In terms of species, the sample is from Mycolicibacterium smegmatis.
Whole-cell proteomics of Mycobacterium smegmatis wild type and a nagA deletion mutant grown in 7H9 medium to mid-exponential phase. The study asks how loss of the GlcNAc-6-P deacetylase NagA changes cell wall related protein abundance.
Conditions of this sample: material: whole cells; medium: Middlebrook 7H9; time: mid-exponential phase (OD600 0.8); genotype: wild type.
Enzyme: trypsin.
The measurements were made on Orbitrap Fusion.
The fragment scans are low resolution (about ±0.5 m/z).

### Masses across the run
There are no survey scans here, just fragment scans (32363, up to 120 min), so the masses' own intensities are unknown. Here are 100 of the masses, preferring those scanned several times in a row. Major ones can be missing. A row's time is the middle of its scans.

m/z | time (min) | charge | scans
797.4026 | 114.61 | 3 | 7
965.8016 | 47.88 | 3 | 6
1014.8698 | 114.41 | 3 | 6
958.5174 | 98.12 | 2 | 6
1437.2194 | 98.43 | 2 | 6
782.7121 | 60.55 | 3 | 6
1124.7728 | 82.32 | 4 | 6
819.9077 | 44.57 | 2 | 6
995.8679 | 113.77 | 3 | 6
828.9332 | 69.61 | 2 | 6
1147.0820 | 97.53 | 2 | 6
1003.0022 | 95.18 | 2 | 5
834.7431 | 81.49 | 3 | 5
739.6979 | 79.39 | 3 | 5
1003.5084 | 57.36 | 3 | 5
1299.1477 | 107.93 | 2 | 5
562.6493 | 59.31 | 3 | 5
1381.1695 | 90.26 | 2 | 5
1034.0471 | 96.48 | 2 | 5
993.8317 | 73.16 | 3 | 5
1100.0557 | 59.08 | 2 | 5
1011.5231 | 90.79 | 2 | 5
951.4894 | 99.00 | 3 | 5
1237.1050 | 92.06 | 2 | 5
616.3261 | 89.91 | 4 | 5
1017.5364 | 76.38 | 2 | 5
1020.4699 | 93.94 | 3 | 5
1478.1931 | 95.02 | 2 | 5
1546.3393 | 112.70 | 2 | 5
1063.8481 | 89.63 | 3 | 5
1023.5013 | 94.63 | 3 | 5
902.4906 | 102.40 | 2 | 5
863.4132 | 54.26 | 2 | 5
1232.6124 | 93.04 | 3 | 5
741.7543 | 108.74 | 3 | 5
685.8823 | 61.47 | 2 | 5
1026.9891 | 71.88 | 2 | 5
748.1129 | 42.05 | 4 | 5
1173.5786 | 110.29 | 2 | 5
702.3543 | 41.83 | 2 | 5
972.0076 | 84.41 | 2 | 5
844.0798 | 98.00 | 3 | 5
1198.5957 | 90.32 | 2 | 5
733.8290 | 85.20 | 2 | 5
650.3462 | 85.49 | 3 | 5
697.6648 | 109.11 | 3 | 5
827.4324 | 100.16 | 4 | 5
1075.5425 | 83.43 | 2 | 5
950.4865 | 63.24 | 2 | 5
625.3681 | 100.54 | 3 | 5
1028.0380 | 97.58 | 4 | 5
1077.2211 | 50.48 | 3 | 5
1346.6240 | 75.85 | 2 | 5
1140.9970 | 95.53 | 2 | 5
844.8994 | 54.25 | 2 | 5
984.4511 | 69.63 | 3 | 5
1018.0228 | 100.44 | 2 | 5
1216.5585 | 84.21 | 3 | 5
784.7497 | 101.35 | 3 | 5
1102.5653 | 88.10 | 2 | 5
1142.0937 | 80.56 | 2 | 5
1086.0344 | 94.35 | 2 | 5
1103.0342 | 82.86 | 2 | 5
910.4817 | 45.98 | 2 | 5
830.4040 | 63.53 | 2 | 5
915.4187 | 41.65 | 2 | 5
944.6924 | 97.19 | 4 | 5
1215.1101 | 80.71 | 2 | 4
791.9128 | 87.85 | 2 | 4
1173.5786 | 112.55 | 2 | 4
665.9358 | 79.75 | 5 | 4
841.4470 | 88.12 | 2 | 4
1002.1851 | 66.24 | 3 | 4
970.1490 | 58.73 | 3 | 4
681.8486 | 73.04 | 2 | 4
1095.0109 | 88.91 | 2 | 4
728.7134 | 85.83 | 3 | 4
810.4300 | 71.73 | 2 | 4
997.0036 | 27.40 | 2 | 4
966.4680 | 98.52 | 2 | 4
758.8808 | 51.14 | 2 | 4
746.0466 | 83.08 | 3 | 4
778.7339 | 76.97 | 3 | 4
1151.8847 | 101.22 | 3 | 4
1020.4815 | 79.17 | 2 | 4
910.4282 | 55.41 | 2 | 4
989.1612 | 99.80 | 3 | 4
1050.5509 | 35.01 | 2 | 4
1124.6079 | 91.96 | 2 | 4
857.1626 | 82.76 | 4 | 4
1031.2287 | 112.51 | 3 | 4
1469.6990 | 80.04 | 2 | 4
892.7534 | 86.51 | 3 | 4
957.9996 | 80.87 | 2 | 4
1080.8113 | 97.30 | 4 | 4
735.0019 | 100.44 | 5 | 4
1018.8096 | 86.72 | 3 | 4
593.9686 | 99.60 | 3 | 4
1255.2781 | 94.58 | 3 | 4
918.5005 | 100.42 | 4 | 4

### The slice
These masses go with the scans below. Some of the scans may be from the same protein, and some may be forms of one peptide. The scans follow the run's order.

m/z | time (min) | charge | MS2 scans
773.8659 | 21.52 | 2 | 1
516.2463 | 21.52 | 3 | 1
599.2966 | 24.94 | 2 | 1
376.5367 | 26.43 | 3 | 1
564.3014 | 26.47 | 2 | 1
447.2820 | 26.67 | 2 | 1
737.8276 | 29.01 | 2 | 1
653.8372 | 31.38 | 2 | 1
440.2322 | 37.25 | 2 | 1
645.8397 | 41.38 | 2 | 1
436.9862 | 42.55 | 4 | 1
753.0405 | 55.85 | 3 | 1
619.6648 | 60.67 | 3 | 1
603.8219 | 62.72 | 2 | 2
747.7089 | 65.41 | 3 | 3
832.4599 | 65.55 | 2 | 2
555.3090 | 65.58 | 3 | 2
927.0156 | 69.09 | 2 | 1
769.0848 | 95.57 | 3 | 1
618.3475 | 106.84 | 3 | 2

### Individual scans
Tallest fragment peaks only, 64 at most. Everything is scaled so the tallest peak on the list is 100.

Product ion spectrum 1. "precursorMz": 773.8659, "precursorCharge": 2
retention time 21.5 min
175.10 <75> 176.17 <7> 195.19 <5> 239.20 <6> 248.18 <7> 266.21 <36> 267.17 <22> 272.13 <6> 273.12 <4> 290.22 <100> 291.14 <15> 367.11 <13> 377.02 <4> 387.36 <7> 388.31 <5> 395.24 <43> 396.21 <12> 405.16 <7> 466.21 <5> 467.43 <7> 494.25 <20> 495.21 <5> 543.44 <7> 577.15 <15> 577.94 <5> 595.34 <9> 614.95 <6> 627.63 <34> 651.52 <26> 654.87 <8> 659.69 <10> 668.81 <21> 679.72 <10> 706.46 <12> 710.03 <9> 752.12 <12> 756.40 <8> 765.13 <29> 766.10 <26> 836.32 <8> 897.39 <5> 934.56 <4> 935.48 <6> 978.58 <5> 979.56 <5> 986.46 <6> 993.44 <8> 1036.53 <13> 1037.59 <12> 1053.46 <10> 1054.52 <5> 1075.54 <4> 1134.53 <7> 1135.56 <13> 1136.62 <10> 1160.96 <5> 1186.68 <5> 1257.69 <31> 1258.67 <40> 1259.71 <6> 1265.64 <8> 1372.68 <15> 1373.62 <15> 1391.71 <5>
Proposed peptides:
* AGHEVTVYERDDR (confident, 99%)
Protein: Glutamate synthase, NADH/nadph, small subunit (MSMEG_3226, A0QXA2)
Matched peaks: {"y2": 290.22, "y1": 175.10, "b4": 395.24, "b3": 266.21, "b11": 1257.69, "parent-H2O(2+)": 765.13, "b5": 494.25, "b12": 1372.68, "b12+i": 1373.62, "y8-NH3": 1036.53, "y9-NH3": 1135.56, "b4+i": 396.21, "y8": 1053.46, "y9-NH3+i": 1136.62, "y11(2+)": 710.03, "b6": 595.34, "y6-NH3": 836.32, "b3-H2O": 248.18, "y3": 405.16, "y3-H2O": 387.36, "y4-H2O": 543.44, "y9-H2O": 1134.53, "y7-NH3": 935.48, "y2-H2O": 272.13, "b9": 986.46, "a5": 466.21, "y8+i": 1054.52, "b5+i": 495.21, "y7-H2O": 934.56}

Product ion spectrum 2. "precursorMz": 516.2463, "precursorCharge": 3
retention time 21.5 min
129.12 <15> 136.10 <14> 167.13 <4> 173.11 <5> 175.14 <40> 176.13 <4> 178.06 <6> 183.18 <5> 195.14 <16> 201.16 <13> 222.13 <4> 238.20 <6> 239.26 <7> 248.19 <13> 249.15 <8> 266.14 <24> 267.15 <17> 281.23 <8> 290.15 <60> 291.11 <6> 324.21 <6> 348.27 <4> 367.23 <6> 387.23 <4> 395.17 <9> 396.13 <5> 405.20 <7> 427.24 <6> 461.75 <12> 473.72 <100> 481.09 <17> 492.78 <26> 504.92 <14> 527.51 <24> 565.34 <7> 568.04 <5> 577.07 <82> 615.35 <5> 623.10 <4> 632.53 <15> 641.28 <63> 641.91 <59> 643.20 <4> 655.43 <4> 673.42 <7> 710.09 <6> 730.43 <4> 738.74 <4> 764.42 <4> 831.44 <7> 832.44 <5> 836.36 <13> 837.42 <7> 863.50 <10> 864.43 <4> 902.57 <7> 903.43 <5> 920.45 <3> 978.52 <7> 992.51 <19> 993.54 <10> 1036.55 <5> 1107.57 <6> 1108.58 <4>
The same neutral mass as scan 1, at another charge and at about the same time. The peaks in common include that scan's b3, b4, y1, y2, y3 and y11(2+).
Proposed peptides:
* AGHEVTVYERDDR (confident, 99%)
Protein: Glutamate synthase, NADH/nadph, small subunit (MSMEG_3226, A0QXA2)
Matched peaks: {"y11(3+)": 473.72, "y9(2+)": 577.07, "y10(2+)": 641.28, "y2": 290.15, "y1": 175.14, "y12(3+)": 492.78, "y8(2+)": 527.51, "b3": 266.14, "y10-H2O(2+)": 632.53, "b2": 129.12, "imm(Y)": 136.10, "y6-NH3": 836.36, "b4": 395.17, "y4(2+)": 281.23, "y6-NH3+i": 837.42, "y3": 405.20, "a3": 238.20, "a4": 367.23, "y6(2+)": 427.24, "y11(2+)": 710.09, "y3-H2O": 387.23}

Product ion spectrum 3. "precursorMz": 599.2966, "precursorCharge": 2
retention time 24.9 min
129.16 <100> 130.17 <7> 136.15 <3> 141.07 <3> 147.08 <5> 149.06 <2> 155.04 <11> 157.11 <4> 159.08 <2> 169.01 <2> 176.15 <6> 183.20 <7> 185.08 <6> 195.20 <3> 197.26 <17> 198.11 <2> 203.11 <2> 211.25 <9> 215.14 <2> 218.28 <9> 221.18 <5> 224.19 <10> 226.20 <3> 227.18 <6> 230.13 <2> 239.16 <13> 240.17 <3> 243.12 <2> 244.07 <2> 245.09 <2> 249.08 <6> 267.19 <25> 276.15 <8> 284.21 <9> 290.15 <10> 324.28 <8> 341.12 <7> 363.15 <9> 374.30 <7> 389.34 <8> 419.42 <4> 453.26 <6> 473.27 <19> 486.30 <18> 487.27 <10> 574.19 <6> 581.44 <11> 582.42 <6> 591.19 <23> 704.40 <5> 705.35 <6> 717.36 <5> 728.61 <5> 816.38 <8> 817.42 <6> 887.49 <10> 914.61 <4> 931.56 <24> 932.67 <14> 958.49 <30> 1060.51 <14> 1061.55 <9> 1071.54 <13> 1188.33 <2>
Proposed peptides:
* HENLITAEDR (confident, 99%)
Protein: Multifunctional fusion protein (cysNC, A0R241)
Matched peaks: {"b2": 267.19, "y8": 931.56, "y5": 591.19, "y4-NH3": 473.27, "y9": 1060.51, "y8+i": 932.67, "a2": 239.16, "y2": 290.15, "y9+i": 1061.55, "b3-H2O": 363.15, "b2-H2O": 249.08, "y5-NH3": 574.19, "y6": 704.40, "y1-H2O": 157.11}

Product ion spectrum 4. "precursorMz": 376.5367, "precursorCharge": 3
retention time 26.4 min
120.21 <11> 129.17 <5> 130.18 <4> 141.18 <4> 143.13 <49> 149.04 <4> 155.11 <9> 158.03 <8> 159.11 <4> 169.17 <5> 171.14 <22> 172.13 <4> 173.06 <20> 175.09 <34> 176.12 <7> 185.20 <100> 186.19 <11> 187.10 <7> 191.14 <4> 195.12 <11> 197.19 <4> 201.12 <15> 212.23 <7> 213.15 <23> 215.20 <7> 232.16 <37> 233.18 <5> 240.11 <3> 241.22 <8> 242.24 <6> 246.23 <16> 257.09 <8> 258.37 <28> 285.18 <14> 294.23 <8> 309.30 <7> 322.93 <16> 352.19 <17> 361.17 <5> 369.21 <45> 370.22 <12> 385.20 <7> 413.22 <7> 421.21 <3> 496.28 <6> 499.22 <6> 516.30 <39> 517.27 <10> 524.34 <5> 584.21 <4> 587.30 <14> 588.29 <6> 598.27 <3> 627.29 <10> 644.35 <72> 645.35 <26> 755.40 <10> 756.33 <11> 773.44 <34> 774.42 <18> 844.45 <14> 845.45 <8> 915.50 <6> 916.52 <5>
Proposed peptides:
* IVAAEGAFHGR (confident, 99%)
Protein: Acetylornithine aminotransferase (argD, A0QYS9)
Matched peaks: {"a2": 185.20, "y6": 644.35, "y3": 369.21, "y4": 516.30, "y2": 232.16, "y7": 773.44, "y1": 175.09, "y6+i": 645.35, "b2": 213.15, "y7+i": 774.42, "y3-NH3": 352.19, "y6(2+)": 322.93, "y8": 844.45, "y5": 587.30, "y3+i": 370.22, "imm(F)": 120.21, "y7-NH3": 756.33, "b2-H2O": 195.12, "y6-NH3": 627.29, "y4+i": 517.27, "y7-H2O": 755.40, "y5(2+)": 294.23, "y8+i": 845.45, "y5+i": 588.29, "y9": 915.50}

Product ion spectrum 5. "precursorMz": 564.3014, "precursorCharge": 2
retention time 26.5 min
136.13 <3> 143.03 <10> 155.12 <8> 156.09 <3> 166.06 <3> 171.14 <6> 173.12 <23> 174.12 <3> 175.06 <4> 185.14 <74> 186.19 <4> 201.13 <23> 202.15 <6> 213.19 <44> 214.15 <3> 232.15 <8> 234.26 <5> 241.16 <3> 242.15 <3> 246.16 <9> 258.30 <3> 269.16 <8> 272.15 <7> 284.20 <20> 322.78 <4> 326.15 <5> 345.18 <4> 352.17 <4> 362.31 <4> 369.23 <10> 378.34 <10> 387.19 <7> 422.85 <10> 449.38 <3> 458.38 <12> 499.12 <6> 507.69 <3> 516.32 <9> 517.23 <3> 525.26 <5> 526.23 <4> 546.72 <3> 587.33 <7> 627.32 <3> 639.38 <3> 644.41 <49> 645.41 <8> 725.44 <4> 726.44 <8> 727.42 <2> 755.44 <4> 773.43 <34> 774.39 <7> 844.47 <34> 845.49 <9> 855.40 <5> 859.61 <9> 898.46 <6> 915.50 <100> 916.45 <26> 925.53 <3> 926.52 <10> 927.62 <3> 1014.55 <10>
Same neutral mass as scan 4, at another charge and at about the same time. Recurring here: scan 4's y3, y4, y5, y6, y6(2+), y7, y8 and y9.
Proposed peptides:
* IVAAEGAFHGR (confident, 99%)
Protein: Acetylornithine aminotransferase (argD, A0QYS9)
Matched peaks: {"y9": 915.50, "a2": 185.14, "y6": 644.41, "b2": 213.19, "y7": 773.43, "y8": 844.47, "y9+i": 916.45, "b3": 284.20, "y9(2+)": 458.38, "y10": 1014.55, "y7-H2O(2+)": 378.34, "y8(2+)": 422.85, "y3": 369.23, "y4": 516.32, "y8+i": 845.49, "y2": 232.15, "y6+i": 645.41, "y7(2+)": 387.19, "y5": 587.33, "y7+i": 774.39, "y9-NH3": 898.46, "y3-NH3": 352.17, "y1": 175.06, "y7-H2O": 755.44, "y6(2+)": 322.78, "y6-NH3": 627.32, "a10": 925.53, "y4+i": 517.23}

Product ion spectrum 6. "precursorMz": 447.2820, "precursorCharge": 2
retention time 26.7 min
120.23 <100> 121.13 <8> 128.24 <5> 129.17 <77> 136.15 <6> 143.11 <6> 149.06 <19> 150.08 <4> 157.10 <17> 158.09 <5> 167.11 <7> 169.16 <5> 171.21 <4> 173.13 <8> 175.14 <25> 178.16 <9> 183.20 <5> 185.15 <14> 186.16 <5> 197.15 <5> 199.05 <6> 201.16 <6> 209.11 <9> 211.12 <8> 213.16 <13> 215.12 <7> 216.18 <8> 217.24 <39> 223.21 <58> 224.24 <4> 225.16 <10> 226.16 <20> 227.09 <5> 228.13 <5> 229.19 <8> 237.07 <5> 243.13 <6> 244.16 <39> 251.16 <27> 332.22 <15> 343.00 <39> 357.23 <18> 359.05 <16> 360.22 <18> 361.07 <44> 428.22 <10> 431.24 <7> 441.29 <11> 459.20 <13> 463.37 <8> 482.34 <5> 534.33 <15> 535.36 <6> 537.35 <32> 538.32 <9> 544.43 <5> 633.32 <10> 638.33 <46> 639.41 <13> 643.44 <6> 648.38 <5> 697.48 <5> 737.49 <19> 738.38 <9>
Proposed peptides:
* HIVLAVNK (confident, 98%)
Protein: Multifunctional fusion protein (cysNC, A0R241)
Matched peaks: {"y1-H2O": 129.17, "a2": 223.21, "b2": 251.16, "y3": 360.22, "b3-H2O": 332.22, "b5": 534.33, "b6": 633.32, "y4(2+)": 216.18, "b4": 463.37, "y4": 431.24, "b5+i": 535.36, "y6": 643.44, "y2-H2O": 243.13, "y5": 544.43}

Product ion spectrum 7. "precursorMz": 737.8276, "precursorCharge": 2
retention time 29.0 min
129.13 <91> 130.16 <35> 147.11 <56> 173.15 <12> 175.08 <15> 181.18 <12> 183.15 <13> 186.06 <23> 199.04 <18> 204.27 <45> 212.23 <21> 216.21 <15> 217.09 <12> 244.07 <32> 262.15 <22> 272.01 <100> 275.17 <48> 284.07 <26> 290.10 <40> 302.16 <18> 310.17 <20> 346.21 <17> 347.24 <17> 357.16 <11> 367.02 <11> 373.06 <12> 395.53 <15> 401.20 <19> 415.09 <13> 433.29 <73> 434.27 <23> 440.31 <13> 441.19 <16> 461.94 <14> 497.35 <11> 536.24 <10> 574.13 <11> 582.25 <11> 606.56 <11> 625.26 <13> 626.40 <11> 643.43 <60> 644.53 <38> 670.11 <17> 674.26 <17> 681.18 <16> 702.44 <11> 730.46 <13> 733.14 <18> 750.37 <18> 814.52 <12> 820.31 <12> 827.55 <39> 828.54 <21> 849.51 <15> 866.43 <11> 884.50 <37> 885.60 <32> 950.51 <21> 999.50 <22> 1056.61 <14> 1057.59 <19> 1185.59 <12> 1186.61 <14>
Proposed peptides:
* EC(+57.02)EGDGPSPISAAGK (confident, 99%)
Protein: Glutamate synthase, NADH/nadph, small subunit (MSMEG_3226, A0QXA2)
Matched peaks: {"b2-H2O": 272.01, "y1-H2O": 129.13, "y5": 433.29, "y7": 643.43, "y1": 147.11, "y3": 275.17, "y2": 204.27, "b2": 290.10, "y9": 827.55, "y10": 884.50, "y5+i": 434.27, "y2-H2O": 186.06, "y11": 999.50, "a2": 262.15, "y9+i": 828.54, "b3-H2O": 401.20, "y4": 346.21, "y12": 1056.61, "y8": 730.46, "y13": 1185.59}

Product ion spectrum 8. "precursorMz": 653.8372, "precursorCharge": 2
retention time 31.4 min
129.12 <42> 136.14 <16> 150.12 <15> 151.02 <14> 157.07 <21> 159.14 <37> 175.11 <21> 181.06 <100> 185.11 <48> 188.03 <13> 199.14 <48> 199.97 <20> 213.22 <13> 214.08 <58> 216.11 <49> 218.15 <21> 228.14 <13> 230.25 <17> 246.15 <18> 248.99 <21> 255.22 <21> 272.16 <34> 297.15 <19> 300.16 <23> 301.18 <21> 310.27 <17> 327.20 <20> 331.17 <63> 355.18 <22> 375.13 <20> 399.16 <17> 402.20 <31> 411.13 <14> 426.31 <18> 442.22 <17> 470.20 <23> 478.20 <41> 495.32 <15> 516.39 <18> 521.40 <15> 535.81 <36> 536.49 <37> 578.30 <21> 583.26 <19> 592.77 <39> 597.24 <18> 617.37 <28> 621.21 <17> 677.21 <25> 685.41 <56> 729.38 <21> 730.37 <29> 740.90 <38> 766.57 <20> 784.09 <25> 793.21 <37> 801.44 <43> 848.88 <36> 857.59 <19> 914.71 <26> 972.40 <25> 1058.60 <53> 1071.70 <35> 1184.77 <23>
Proposed peptides:
* TM(+15.99)GSLALTGQPSK (confident, 99%)
Protein: Acetylornithine aminotransferase (argD, A0QYS9)
Matched peaks: {"y3": 331.17, "y11": 1058.60, "y2-H2O": 216.11, "y8": 801.44, "y1-H2O": 129.12, "a5": 478.20, "y7": 730.37, "y6": 617.37, "b2": 248.99, "b4-H2O": 375.13, "y5": 516.39, "y4-NH3": 442.22}

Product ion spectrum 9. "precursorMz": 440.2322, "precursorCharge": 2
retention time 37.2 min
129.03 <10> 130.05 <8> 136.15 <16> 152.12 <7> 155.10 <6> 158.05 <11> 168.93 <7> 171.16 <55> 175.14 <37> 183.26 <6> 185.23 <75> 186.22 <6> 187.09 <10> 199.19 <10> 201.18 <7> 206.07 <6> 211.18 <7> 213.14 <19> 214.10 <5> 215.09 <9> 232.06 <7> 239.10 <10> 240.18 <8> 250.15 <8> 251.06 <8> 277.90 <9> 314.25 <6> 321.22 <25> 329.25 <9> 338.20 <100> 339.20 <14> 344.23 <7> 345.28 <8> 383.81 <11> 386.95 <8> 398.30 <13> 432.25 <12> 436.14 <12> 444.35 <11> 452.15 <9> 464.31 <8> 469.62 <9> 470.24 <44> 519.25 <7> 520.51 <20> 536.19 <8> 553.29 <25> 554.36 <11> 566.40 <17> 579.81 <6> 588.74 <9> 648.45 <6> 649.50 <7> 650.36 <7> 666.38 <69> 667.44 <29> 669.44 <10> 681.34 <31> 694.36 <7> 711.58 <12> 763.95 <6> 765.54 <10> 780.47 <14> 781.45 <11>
Proposed peptides:
* VVDLDYR (confident, 98%)
Protein: Multifunctional fusion protein (cysNC, A0R241)
Matched peaks: {"y2": 338.20, "a2": 171.16, "y1": 175.14, "y5": 681.34, "y2-NH3": 321.22, "y4": 566.40, "imm(Y)": 136.15, "y6": 780.47, "b2": 199.19, "b3": 314.25}

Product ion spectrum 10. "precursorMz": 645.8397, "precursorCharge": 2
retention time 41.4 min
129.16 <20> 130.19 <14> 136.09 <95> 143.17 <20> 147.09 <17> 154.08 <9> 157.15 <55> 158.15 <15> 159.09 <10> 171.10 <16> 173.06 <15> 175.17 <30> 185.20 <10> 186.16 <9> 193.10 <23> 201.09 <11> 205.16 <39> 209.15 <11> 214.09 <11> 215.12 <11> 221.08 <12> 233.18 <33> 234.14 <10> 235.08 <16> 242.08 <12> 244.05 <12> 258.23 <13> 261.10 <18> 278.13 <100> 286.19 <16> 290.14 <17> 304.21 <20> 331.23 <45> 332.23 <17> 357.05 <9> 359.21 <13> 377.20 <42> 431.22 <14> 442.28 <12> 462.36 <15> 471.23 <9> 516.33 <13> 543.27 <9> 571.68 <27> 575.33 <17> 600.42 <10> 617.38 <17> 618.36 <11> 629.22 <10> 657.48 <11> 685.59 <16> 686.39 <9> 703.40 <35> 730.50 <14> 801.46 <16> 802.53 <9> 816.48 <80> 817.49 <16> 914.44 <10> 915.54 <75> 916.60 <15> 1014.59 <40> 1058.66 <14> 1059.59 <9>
Compared with scan 8, this peptide measures about 16.00 Da lighter. Recurring here: that scan's y3, y5, y6, y7, y8 and y11. Moved by the same mass: that scan's b2 to 233.18.
Proposed peptides:
* TMGSLALTGQPSK (confident, 99%)
Protein: Acetylornithine aminotransferase (argD, A0QYS9)
Matched peaks: {"y3": 331.23, "b4": 377.20, "a2": 205.16, "b2": 233.18, "y1-H2O": 129.16, "y6": 617.38, "y1": 147.09, "b3": 290.14, "y8": 801.46, "a5": 462.36, "y7": 730.50, "y11": 1058.66, "b4-H2O": 359.21, "y5": 516.33, "y4-NH3": 442.28, "y9": 914.44, "y2": 234.14, "y11+i": 1059.59, "b6-H2O": 543.27, "y8+i": 802.53}

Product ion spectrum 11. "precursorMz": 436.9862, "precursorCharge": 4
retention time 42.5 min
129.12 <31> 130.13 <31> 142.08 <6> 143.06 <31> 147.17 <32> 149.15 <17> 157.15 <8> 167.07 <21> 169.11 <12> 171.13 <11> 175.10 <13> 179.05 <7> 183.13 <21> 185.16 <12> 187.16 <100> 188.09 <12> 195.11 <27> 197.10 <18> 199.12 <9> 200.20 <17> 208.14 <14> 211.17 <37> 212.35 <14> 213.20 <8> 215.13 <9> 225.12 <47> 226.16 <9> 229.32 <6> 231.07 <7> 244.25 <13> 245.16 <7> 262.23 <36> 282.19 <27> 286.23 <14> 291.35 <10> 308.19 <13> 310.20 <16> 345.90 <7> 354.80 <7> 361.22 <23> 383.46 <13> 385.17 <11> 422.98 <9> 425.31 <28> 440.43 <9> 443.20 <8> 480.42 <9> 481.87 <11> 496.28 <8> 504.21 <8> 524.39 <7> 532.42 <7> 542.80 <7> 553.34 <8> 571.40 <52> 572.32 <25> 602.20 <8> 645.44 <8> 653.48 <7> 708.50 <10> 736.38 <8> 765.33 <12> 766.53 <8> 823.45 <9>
Proposed peptides:
* TLSHGIEELGHPLVDK (confident, 99%)
Protein: Acetylornithine aminotransferase (argD, A0QYS9)
Matched peaks: {"a2": 187.16, "y5": 571.40, "y2": 262.23, "y1": 147.17, "y1-NH3": 130.13, "y1-H2O": 129.12, "y5+i": 572.32, "y3": 361.22, "b2-H2O": 197.10, "y5(2+)": 286.23, "y7(2+)": 383.46, "y2-H2O": 244.25, "y7": 765.33, "y6": 708.50, "b2": 215.13, "y9(2+)": 504.21, "y5-H2O": 553.34, "b5": 496.28, "y7+i": 766.53, "y6(2+)": 354.80}

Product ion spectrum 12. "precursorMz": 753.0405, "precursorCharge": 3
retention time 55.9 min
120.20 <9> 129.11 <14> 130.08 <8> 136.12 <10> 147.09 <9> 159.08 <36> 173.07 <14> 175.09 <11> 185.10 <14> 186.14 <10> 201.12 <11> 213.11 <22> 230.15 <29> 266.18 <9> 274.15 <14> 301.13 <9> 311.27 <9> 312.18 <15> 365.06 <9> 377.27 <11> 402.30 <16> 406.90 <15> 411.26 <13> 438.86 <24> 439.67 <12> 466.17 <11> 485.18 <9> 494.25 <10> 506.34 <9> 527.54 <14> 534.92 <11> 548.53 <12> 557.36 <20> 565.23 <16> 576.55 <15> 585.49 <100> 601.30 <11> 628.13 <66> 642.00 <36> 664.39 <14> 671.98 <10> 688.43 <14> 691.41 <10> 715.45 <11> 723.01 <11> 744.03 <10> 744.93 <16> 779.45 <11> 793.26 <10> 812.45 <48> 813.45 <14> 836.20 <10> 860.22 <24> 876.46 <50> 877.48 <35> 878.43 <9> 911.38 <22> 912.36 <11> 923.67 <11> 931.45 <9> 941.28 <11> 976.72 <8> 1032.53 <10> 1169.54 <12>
Proposed peptides:
* TGAFFAHQHDGIVPDVVTM(+15.99)AK (confident, 99%)
Protein: Acetylornithine aminotransferase (argD, A0QYS9)
Matched peaks: {"b11(2+)": 585.49, "y17(3+)": 628.13, "y8": 876.46, "b2": 159.08, "b12(2+)": 642.00, "y8+i": 877.48, "b3": 230.15, "y8(2+)": 438.86, "y5": 565.23, "y6": 664.39, "y1-H2O": 129.11, "b11": 1169.54, "y4": 466.17, "y2-NH3": 201.12, "b4": 377.27, "y17(2+)": 941.28, "y7": 779.45, "b13(2+)": 691.41, "y1": 147.09, "imm(F)": 120.20, "y3": 365.06}

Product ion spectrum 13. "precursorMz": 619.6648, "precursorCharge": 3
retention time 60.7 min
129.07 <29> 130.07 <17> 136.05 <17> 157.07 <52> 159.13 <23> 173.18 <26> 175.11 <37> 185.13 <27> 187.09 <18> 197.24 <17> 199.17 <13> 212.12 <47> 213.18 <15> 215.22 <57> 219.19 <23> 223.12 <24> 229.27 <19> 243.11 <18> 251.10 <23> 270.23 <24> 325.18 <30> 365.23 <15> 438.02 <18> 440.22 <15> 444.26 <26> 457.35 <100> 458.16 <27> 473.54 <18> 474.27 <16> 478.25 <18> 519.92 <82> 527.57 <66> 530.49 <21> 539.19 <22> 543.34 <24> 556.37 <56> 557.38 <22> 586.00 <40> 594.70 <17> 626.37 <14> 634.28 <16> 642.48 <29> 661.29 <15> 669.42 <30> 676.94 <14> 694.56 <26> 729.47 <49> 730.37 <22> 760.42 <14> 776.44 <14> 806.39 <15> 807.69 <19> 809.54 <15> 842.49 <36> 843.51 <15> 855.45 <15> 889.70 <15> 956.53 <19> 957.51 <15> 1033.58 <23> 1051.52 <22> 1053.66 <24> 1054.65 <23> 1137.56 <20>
Proposed peptides:
* ELAGVHLAMEHLVPANR (confident, 99%)
Protein: Glutamate synthase, NADH/nadph, small subunit (MSMEG_3226, A0QXA2)
Matched peaks: {"y4": 457.35, "a2": 215.22, "y5": 556.37, "y1-H2O": 157.07, "b11-H2O(2+)": 586.00, "y1": 175.11, "y6": 669.42, "b12-H2O(2+)": 642.48, "y4+i": 458.16, "y12(2+)": 694.56, "b10-H2O": 1033.58, "b10": 1051.52, "y5+i": 557.38, "y15(3+) or y5-NH3": 539.19, "y10": 1137.56, "y4(2+)": 229.27, "b2": 243.11, "b11(2+)": 594.70, "y4-NH3": 440.22, "y7": 806.39}

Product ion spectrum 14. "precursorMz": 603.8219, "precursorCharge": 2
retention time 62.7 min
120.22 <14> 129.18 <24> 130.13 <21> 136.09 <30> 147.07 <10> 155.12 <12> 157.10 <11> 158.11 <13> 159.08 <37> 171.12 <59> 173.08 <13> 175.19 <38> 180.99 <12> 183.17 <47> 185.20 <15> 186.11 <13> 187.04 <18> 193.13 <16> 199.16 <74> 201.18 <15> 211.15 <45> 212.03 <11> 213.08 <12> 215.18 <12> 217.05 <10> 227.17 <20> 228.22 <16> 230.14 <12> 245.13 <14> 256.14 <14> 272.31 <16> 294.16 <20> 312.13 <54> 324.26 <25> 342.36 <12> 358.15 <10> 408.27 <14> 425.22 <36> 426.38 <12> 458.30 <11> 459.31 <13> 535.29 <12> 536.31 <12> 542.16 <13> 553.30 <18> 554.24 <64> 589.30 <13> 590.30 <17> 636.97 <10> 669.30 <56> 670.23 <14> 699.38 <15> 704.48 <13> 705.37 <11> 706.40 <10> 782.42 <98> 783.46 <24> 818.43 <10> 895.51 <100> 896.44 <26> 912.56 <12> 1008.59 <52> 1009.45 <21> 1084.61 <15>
Proposed peptides:
* TPLLLDEYSR (confident, 99%)
Protein: Multifunctional fusion protein (cysNC, A0R241)
Matched peaks: {"y7": 895.51, "y6": 782.42, "b2": 199.16, "y4": 554.24, "a2": 171.12, "y5": 669.30, "b3": 312.13, "y8": 1008.59, "y1": 175.19, "y3": 425.22, "imm(Y)": 136.09, "y7+i": 896.44, "y6+i": 783.46, "y8+i": 1009.45, "b3-H2O": 294.16, "y9(2+)": 553.30, "y5+i": 670.23, "y2-NH3": 245.13, "y3-NH3 or b4-NH3": 408.27, "y1-NH3": 158.11, "y3+i": 426.38, "y1-H2O": 157.10}

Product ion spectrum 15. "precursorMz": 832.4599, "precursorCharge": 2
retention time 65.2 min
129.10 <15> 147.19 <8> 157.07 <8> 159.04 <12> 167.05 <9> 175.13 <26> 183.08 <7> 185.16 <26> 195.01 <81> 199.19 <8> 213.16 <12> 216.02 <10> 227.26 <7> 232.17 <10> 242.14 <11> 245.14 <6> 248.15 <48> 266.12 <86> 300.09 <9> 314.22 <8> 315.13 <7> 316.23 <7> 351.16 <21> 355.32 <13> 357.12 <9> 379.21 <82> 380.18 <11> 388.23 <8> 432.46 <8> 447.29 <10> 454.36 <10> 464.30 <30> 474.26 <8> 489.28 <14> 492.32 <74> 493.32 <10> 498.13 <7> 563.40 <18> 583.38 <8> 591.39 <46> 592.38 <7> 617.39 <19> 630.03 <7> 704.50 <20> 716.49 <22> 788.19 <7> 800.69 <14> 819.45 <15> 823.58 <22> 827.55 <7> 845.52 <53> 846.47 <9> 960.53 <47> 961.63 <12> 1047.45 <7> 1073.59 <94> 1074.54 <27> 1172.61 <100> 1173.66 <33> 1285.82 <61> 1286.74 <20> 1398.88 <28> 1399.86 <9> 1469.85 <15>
Proposed peptides:
* HGALLVLDEVQTGVGR (confident, 99%)
Protein: Acetylornithine aminotransferase (argD, A0QYS9)
Matched peaks: {"y11": 1172.61, "y10": 1073.59, "b3": 266.12, "b4": 379.21, "b2": 195.01, "b5": 492.32, "y12": 1285.82, "y8": 845.52, "b3-H2O": 248.15, "y9": 960.53, "b6": 591.39, "y11+i": 1173.66, "a5": 464.30, "y13": 1398.88, "y10+i": 1074.54, "y1": 175.13, "parent-H2O(2+)": 823.58, "y7": 716.49, "a4": 351.16, "b7": 704.50, "y12+i": 1286.74, "y6": 617.39, "a6": 563.40, "y14": 1469.85, "b8": 819.45, "y5": 489.28, "y9+i": 961.63, "b4+i": 380.18, "b5+i": 493.32, "y2": 232.17, "y13+i": 1399.86, "a2": 167.05, "y8+i": 846.47, "b5-H2O": 474.26, "y4": 388.23, "y1-H2O": 157.07, "y3-NH3": 314.22, "b6+i": 592.38, "y8-H2O": 827.55}

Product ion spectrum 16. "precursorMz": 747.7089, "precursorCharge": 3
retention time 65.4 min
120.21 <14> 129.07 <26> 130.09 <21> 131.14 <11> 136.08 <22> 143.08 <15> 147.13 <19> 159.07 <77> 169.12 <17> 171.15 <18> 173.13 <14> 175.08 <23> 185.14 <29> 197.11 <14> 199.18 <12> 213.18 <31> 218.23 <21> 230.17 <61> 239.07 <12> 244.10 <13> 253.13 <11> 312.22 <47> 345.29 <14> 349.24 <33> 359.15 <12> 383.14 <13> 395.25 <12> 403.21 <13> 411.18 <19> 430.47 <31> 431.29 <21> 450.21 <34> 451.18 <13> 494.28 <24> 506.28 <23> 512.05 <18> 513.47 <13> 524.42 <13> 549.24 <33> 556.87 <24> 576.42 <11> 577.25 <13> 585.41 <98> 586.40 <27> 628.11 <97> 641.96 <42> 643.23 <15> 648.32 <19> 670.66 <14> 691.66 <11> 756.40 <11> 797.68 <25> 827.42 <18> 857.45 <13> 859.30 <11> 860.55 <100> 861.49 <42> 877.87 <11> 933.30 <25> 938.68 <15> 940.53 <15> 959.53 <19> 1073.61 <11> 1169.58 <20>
Relative to scan 12, the neutral mass is about 15.99 Da lighter. The peaks in common include scan 12's b2, b3, b11, b11(2+), b12(2+) and y1. Shifted by that mass: that scan's y3 to 349.24, y4 to 450.21, y5 to 549.24, y6 to 648.32, y8 to 860.55.
Proposed peptides:
* TGAFFAHQHDGIVPDVVTMAK (confident, 99%)
Protein: Acetylornithine aminotransferase (argD, A0QYS9)
Matched peaks: {"y8": 860.55, "b11(2+)": 585.41, "b2": 159.07, "b3": 230.17, "b12(2+)": 641.96, "y8+i": 861.49, "y4": 450.21, "y5": 549.24, "y3": 349.24, "y17(2+)": 933.30, "b15(2+)": 797.68, "b5-H2O": 506.28, "y2": 218.23, "b11": 1169.58, "y1": 147.13, "y6": 648.32, "y9": 959.53, "imm(F)": 120.21, "b5": 524.42, "y4+i": 451.18, "b4-H2O": 359.15, "b11-H2O(2+)": 576.42, "y13(2+) or b13(2+)": 691.66}

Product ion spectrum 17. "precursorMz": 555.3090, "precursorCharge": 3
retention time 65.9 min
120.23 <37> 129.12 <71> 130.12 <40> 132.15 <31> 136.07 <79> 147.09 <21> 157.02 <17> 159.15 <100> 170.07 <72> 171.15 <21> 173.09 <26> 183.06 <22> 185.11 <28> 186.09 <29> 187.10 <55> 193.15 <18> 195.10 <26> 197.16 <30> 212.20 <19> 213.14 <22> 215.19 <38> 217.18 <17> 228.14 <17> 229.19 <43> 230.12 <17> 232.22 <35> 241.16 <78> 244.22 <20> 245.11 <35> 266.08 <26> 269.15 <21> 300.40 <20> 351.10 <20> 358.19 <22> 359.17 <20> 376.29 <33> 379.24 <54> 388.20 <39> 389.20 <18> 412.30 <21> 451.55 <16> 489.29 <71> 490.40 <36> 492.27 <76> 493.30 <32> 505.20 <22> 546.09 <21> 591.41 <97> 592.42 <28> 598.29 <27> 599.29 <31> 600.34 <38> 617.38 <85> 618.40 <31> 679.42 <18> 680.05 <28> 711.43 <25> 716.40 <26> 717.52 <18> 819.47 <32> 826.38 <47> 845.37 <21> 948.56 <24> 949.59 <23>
Same neutral mass as scan 15, in a different charge state. Recurring here: scan 15's b6, b8, y2, y4, y5, y6, y7 and y8.
Proposed peptides:
* HGALLVLDEVQTGVGR (confident, 99%)
Protein: Acetylornithine aminotransferase (argD, A0QYS9)
Matched peaks: {"b6": 591.41, "y6": 617.38, "b5": 492.27, "y5": 489.29, "b4": 379.24, "y4": 388.20, "y2": 232.22, "b8": 819.47, "b5+i": 493.30, "y6+i": 618.40, "b6+i": 592.42, "b2": 195.10, "y7": 716.40, "b3": 266.08, "b9": 948.56, "y8": 845.37}

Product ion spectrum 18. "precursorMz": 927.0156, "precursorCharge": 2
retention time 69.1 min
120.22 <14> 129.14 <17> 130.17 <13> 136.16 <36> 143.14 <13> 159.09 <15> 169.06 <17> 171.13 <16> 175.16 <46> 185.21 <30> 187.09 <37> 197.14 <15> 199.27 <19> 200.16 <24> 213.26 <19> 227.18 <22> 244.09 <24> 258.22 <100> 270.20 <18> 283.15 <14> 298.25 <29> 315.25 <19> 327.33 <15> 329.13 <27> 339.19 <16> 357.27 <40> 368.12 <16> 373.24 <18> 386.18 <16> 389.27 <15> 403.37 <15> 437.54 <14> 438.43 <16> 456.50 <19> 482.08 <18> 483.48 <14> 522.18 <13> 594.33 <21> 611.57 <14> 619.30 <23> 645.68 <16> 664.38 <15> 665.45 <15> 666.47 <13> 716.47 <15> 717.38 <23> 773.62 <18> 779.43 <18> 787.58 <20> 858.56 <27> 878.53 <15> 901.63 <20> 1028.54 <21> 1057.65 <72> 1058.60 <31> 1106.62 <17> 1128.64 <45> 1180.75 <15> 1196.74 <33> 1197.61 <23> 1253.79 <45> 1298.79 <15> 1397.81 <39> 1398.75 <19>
Proposed peptides:
* SVAVVGSGPAGLAAAQQLTR (confident, 99%)
Protein: Glutamate synthase, NADH/nadph, small subunit (MSMEG_3226, A0QXA2)
Matched peaks: {"b3": 258.22, "y1": 175.16, "y13": 1253.79, "b4": 357.27, "y15": 1397.81, "b2": 187.09, "y12": 1196.74, "y8": 858.56, "y12+i": 1197.61, "y10": 1028.54, "y7": 787.58, "y15+i": 1398.75, "b2-H2O": 169.06, "b4-H2O": 339.19, "a15": 1180.75, "y6": 716.47, "y3": 389.27, "a2": 159.09}

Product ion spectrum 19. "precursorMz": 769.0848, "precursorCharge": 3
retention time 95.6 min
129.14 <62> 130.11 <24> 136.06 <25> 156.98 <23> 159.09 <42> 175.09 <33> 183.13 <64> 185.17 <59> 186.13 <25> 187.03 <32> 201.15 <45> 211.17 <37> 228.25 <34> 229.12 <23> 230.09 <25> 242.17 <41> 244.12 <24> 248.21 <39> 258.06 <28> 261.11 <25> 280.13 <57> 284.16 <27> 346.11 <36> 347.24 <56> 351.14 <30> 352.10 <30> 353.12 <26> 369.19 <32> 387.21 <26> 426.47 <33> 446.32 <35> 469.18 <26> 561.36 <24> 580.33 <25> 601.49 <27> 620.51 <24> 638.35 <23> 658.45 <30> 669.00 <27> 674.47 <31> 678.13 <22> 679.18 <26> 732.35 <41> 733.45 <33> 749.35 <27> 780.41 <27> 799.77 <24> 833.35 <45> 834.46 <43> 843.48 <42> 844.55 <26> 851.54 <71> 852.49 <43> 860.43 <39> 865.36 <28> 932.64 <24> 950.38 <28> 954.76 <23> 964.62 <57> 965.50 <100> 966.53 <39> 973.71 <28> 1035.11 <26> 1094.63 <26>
Proposed peptides:
* LDVHDVTAIPLSALQGDNVVTK (confident, 98%)
Protein: Multifunctional fusion protein (cysNC, A0R241)
Matched peaks: {"b8": 851.54, "y1-H2O": 129.14, "b9": 964.62, "y3": 347.24, "a2": 201.15, "b8+i": 852.49, "y7": 732.35, "y8": 860.43, "y2": 248.21, "b2-H2O": 211.17, "y4": 446.32, "b8(2+)": 426.47, "b7": 780.41, "b5": 580.33, "y2-H2O": 230.09}

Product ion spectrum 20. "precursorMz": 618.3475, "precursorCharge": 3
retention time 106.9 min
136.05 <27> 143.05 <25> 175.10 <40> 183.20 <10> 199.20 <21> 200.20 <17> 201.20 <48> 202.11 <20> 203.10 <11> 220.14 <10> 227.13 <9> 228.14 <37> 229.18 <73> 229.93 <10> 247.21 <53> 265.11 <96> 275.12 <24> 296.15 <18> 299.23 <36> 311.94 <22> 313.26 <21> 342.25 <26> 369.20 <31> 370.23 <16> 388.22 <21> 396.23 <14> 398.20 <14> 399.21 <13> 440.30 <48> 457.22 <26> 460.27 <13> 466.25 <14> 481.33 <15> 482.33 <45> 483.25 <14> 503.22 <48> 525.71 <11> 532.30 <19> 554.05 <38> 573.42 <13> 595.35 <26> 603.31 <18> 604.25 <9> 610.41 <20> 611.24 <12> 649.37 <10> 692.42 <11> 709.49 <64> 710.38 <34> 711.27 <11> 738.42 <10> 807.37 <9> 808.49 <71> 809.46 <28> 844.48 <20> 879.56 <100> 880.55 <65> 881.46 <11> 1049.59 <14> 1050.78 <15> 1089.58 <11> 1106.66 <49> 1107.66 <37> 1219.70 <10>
Proposed peptides:
* EYLDLLGGIAVNLLGHR (confident, 99%)
Protein: Acetylornithine aminotransferase (argD, A0QYS9)
Matched peaks: {"y8": 879.56, "a2": 265.11, "y7": 808.49, "y8+i": 880.55, "y6": 709.49, "y11": 1106.66, "b4-H2O": 503.22, "y8(2+)": 440.30, "y4": 482.33, "y1": 175.10, "y11(2+)": 554.05, "y11+i": 1107.66, "y6+i": 710.38, "y3": 369.20, "y7+i": 809.46, "imm(Y)": 136.05, "y5": 595.35, "b2-H2O": 275.12, "b3-H2O": 388.22, "y12(2+)": 610.41, "y10": 1049.59, "y4+i": 483.25, "y10(2+)": 525.71, "y6-NH3": 692.42, "y11-NH3": 1089.58, "y12": 1219.70}

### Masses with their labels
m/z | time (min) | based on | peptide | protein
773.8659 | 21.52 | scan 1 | AGHEVTVYERDDR | Glutamate synthase, NADH/nadph, small subunit (A0QXA2)
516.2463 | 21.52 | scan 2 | AGHEVTVYERDDR | Glutamate synthase, NADH/nadph, small subunit (A0QXA2)
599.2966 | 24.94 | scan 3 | HENLITAEDR | cysNC
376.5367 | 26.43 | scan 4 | IVAAEGAFHGR | argD
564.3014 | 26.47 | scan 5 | IVAAEGAFHGR | argD
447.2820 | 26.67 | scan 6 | HIVLAVNK | cysNC
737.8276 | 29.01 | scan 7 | EC(+57.02)EGDGPSPISAAGK | Glutamate synthase, NADH/nadph, small subunit (A0QXA2)
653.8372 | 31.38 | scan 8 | TM(+15.99)GSLALTGQPSK | argD
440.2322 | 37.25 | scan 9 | VVDLDYR | cysNC
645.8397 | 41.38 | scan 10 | TMGSLALTGQPSK | argD
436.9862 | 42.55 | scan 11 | TLSHGIEELGHPLVDK | argD
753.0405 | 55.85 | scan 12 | TGAFFAHQHDGIVPDVVTM(+15.99)AK | argD
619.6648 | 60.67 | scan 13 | ELAGVHLAMEHLVPANR | Glutamate synthase, NADH/nadph, small subunit (A0QXA2)
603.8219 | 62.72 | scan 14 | TPLLLDEYSR | cysNC
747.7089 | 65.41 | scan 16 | TGAFFAHQHDGIVPDVVTMAK | argD
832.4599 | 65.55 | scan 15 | HGALLVLDEVQTGVGR | argD
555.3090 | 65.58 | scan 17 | HGALLVLDEVQTGVGR | argD
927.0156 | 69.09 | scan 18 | SVAVVGSGPAGLAAAQQLTR | Glutamate synthase, NADH/nadph, small subunit (A0QXA2)
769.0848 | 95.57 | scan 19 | LDVHDVTAIPLSALQGDNVVTK | cysNC
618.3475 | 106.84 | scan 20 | EYLDLLGGIAVNLLGHR | argD

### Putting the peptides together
- Scans 1, 2, 7, 13 and 18: 4 peptides of Glutamate synthase, NADH/nadph, small subunit (MSMEG_3226, A0QXA2). These scans cover residues 156-188 and 261-292 of its 500 residues.
- Scans 3, 6, 9, 14 and 19: 5 peptides of Multifunctional fusion protein (cysNC, A0R241). These scans cover residues 140-147, 172-193, 350-356, 385-394 and 433-442 of its 617 residues.
- Scans 4, 5, 8, 10, 11, 12, 15, 16, 17 and 20: 6 peptides of Acetylornithine aminotransferase (argD, A0QYS9). These scans cover residues 37-53, 122-145, 207-243 and 305-320 of its 390 residues.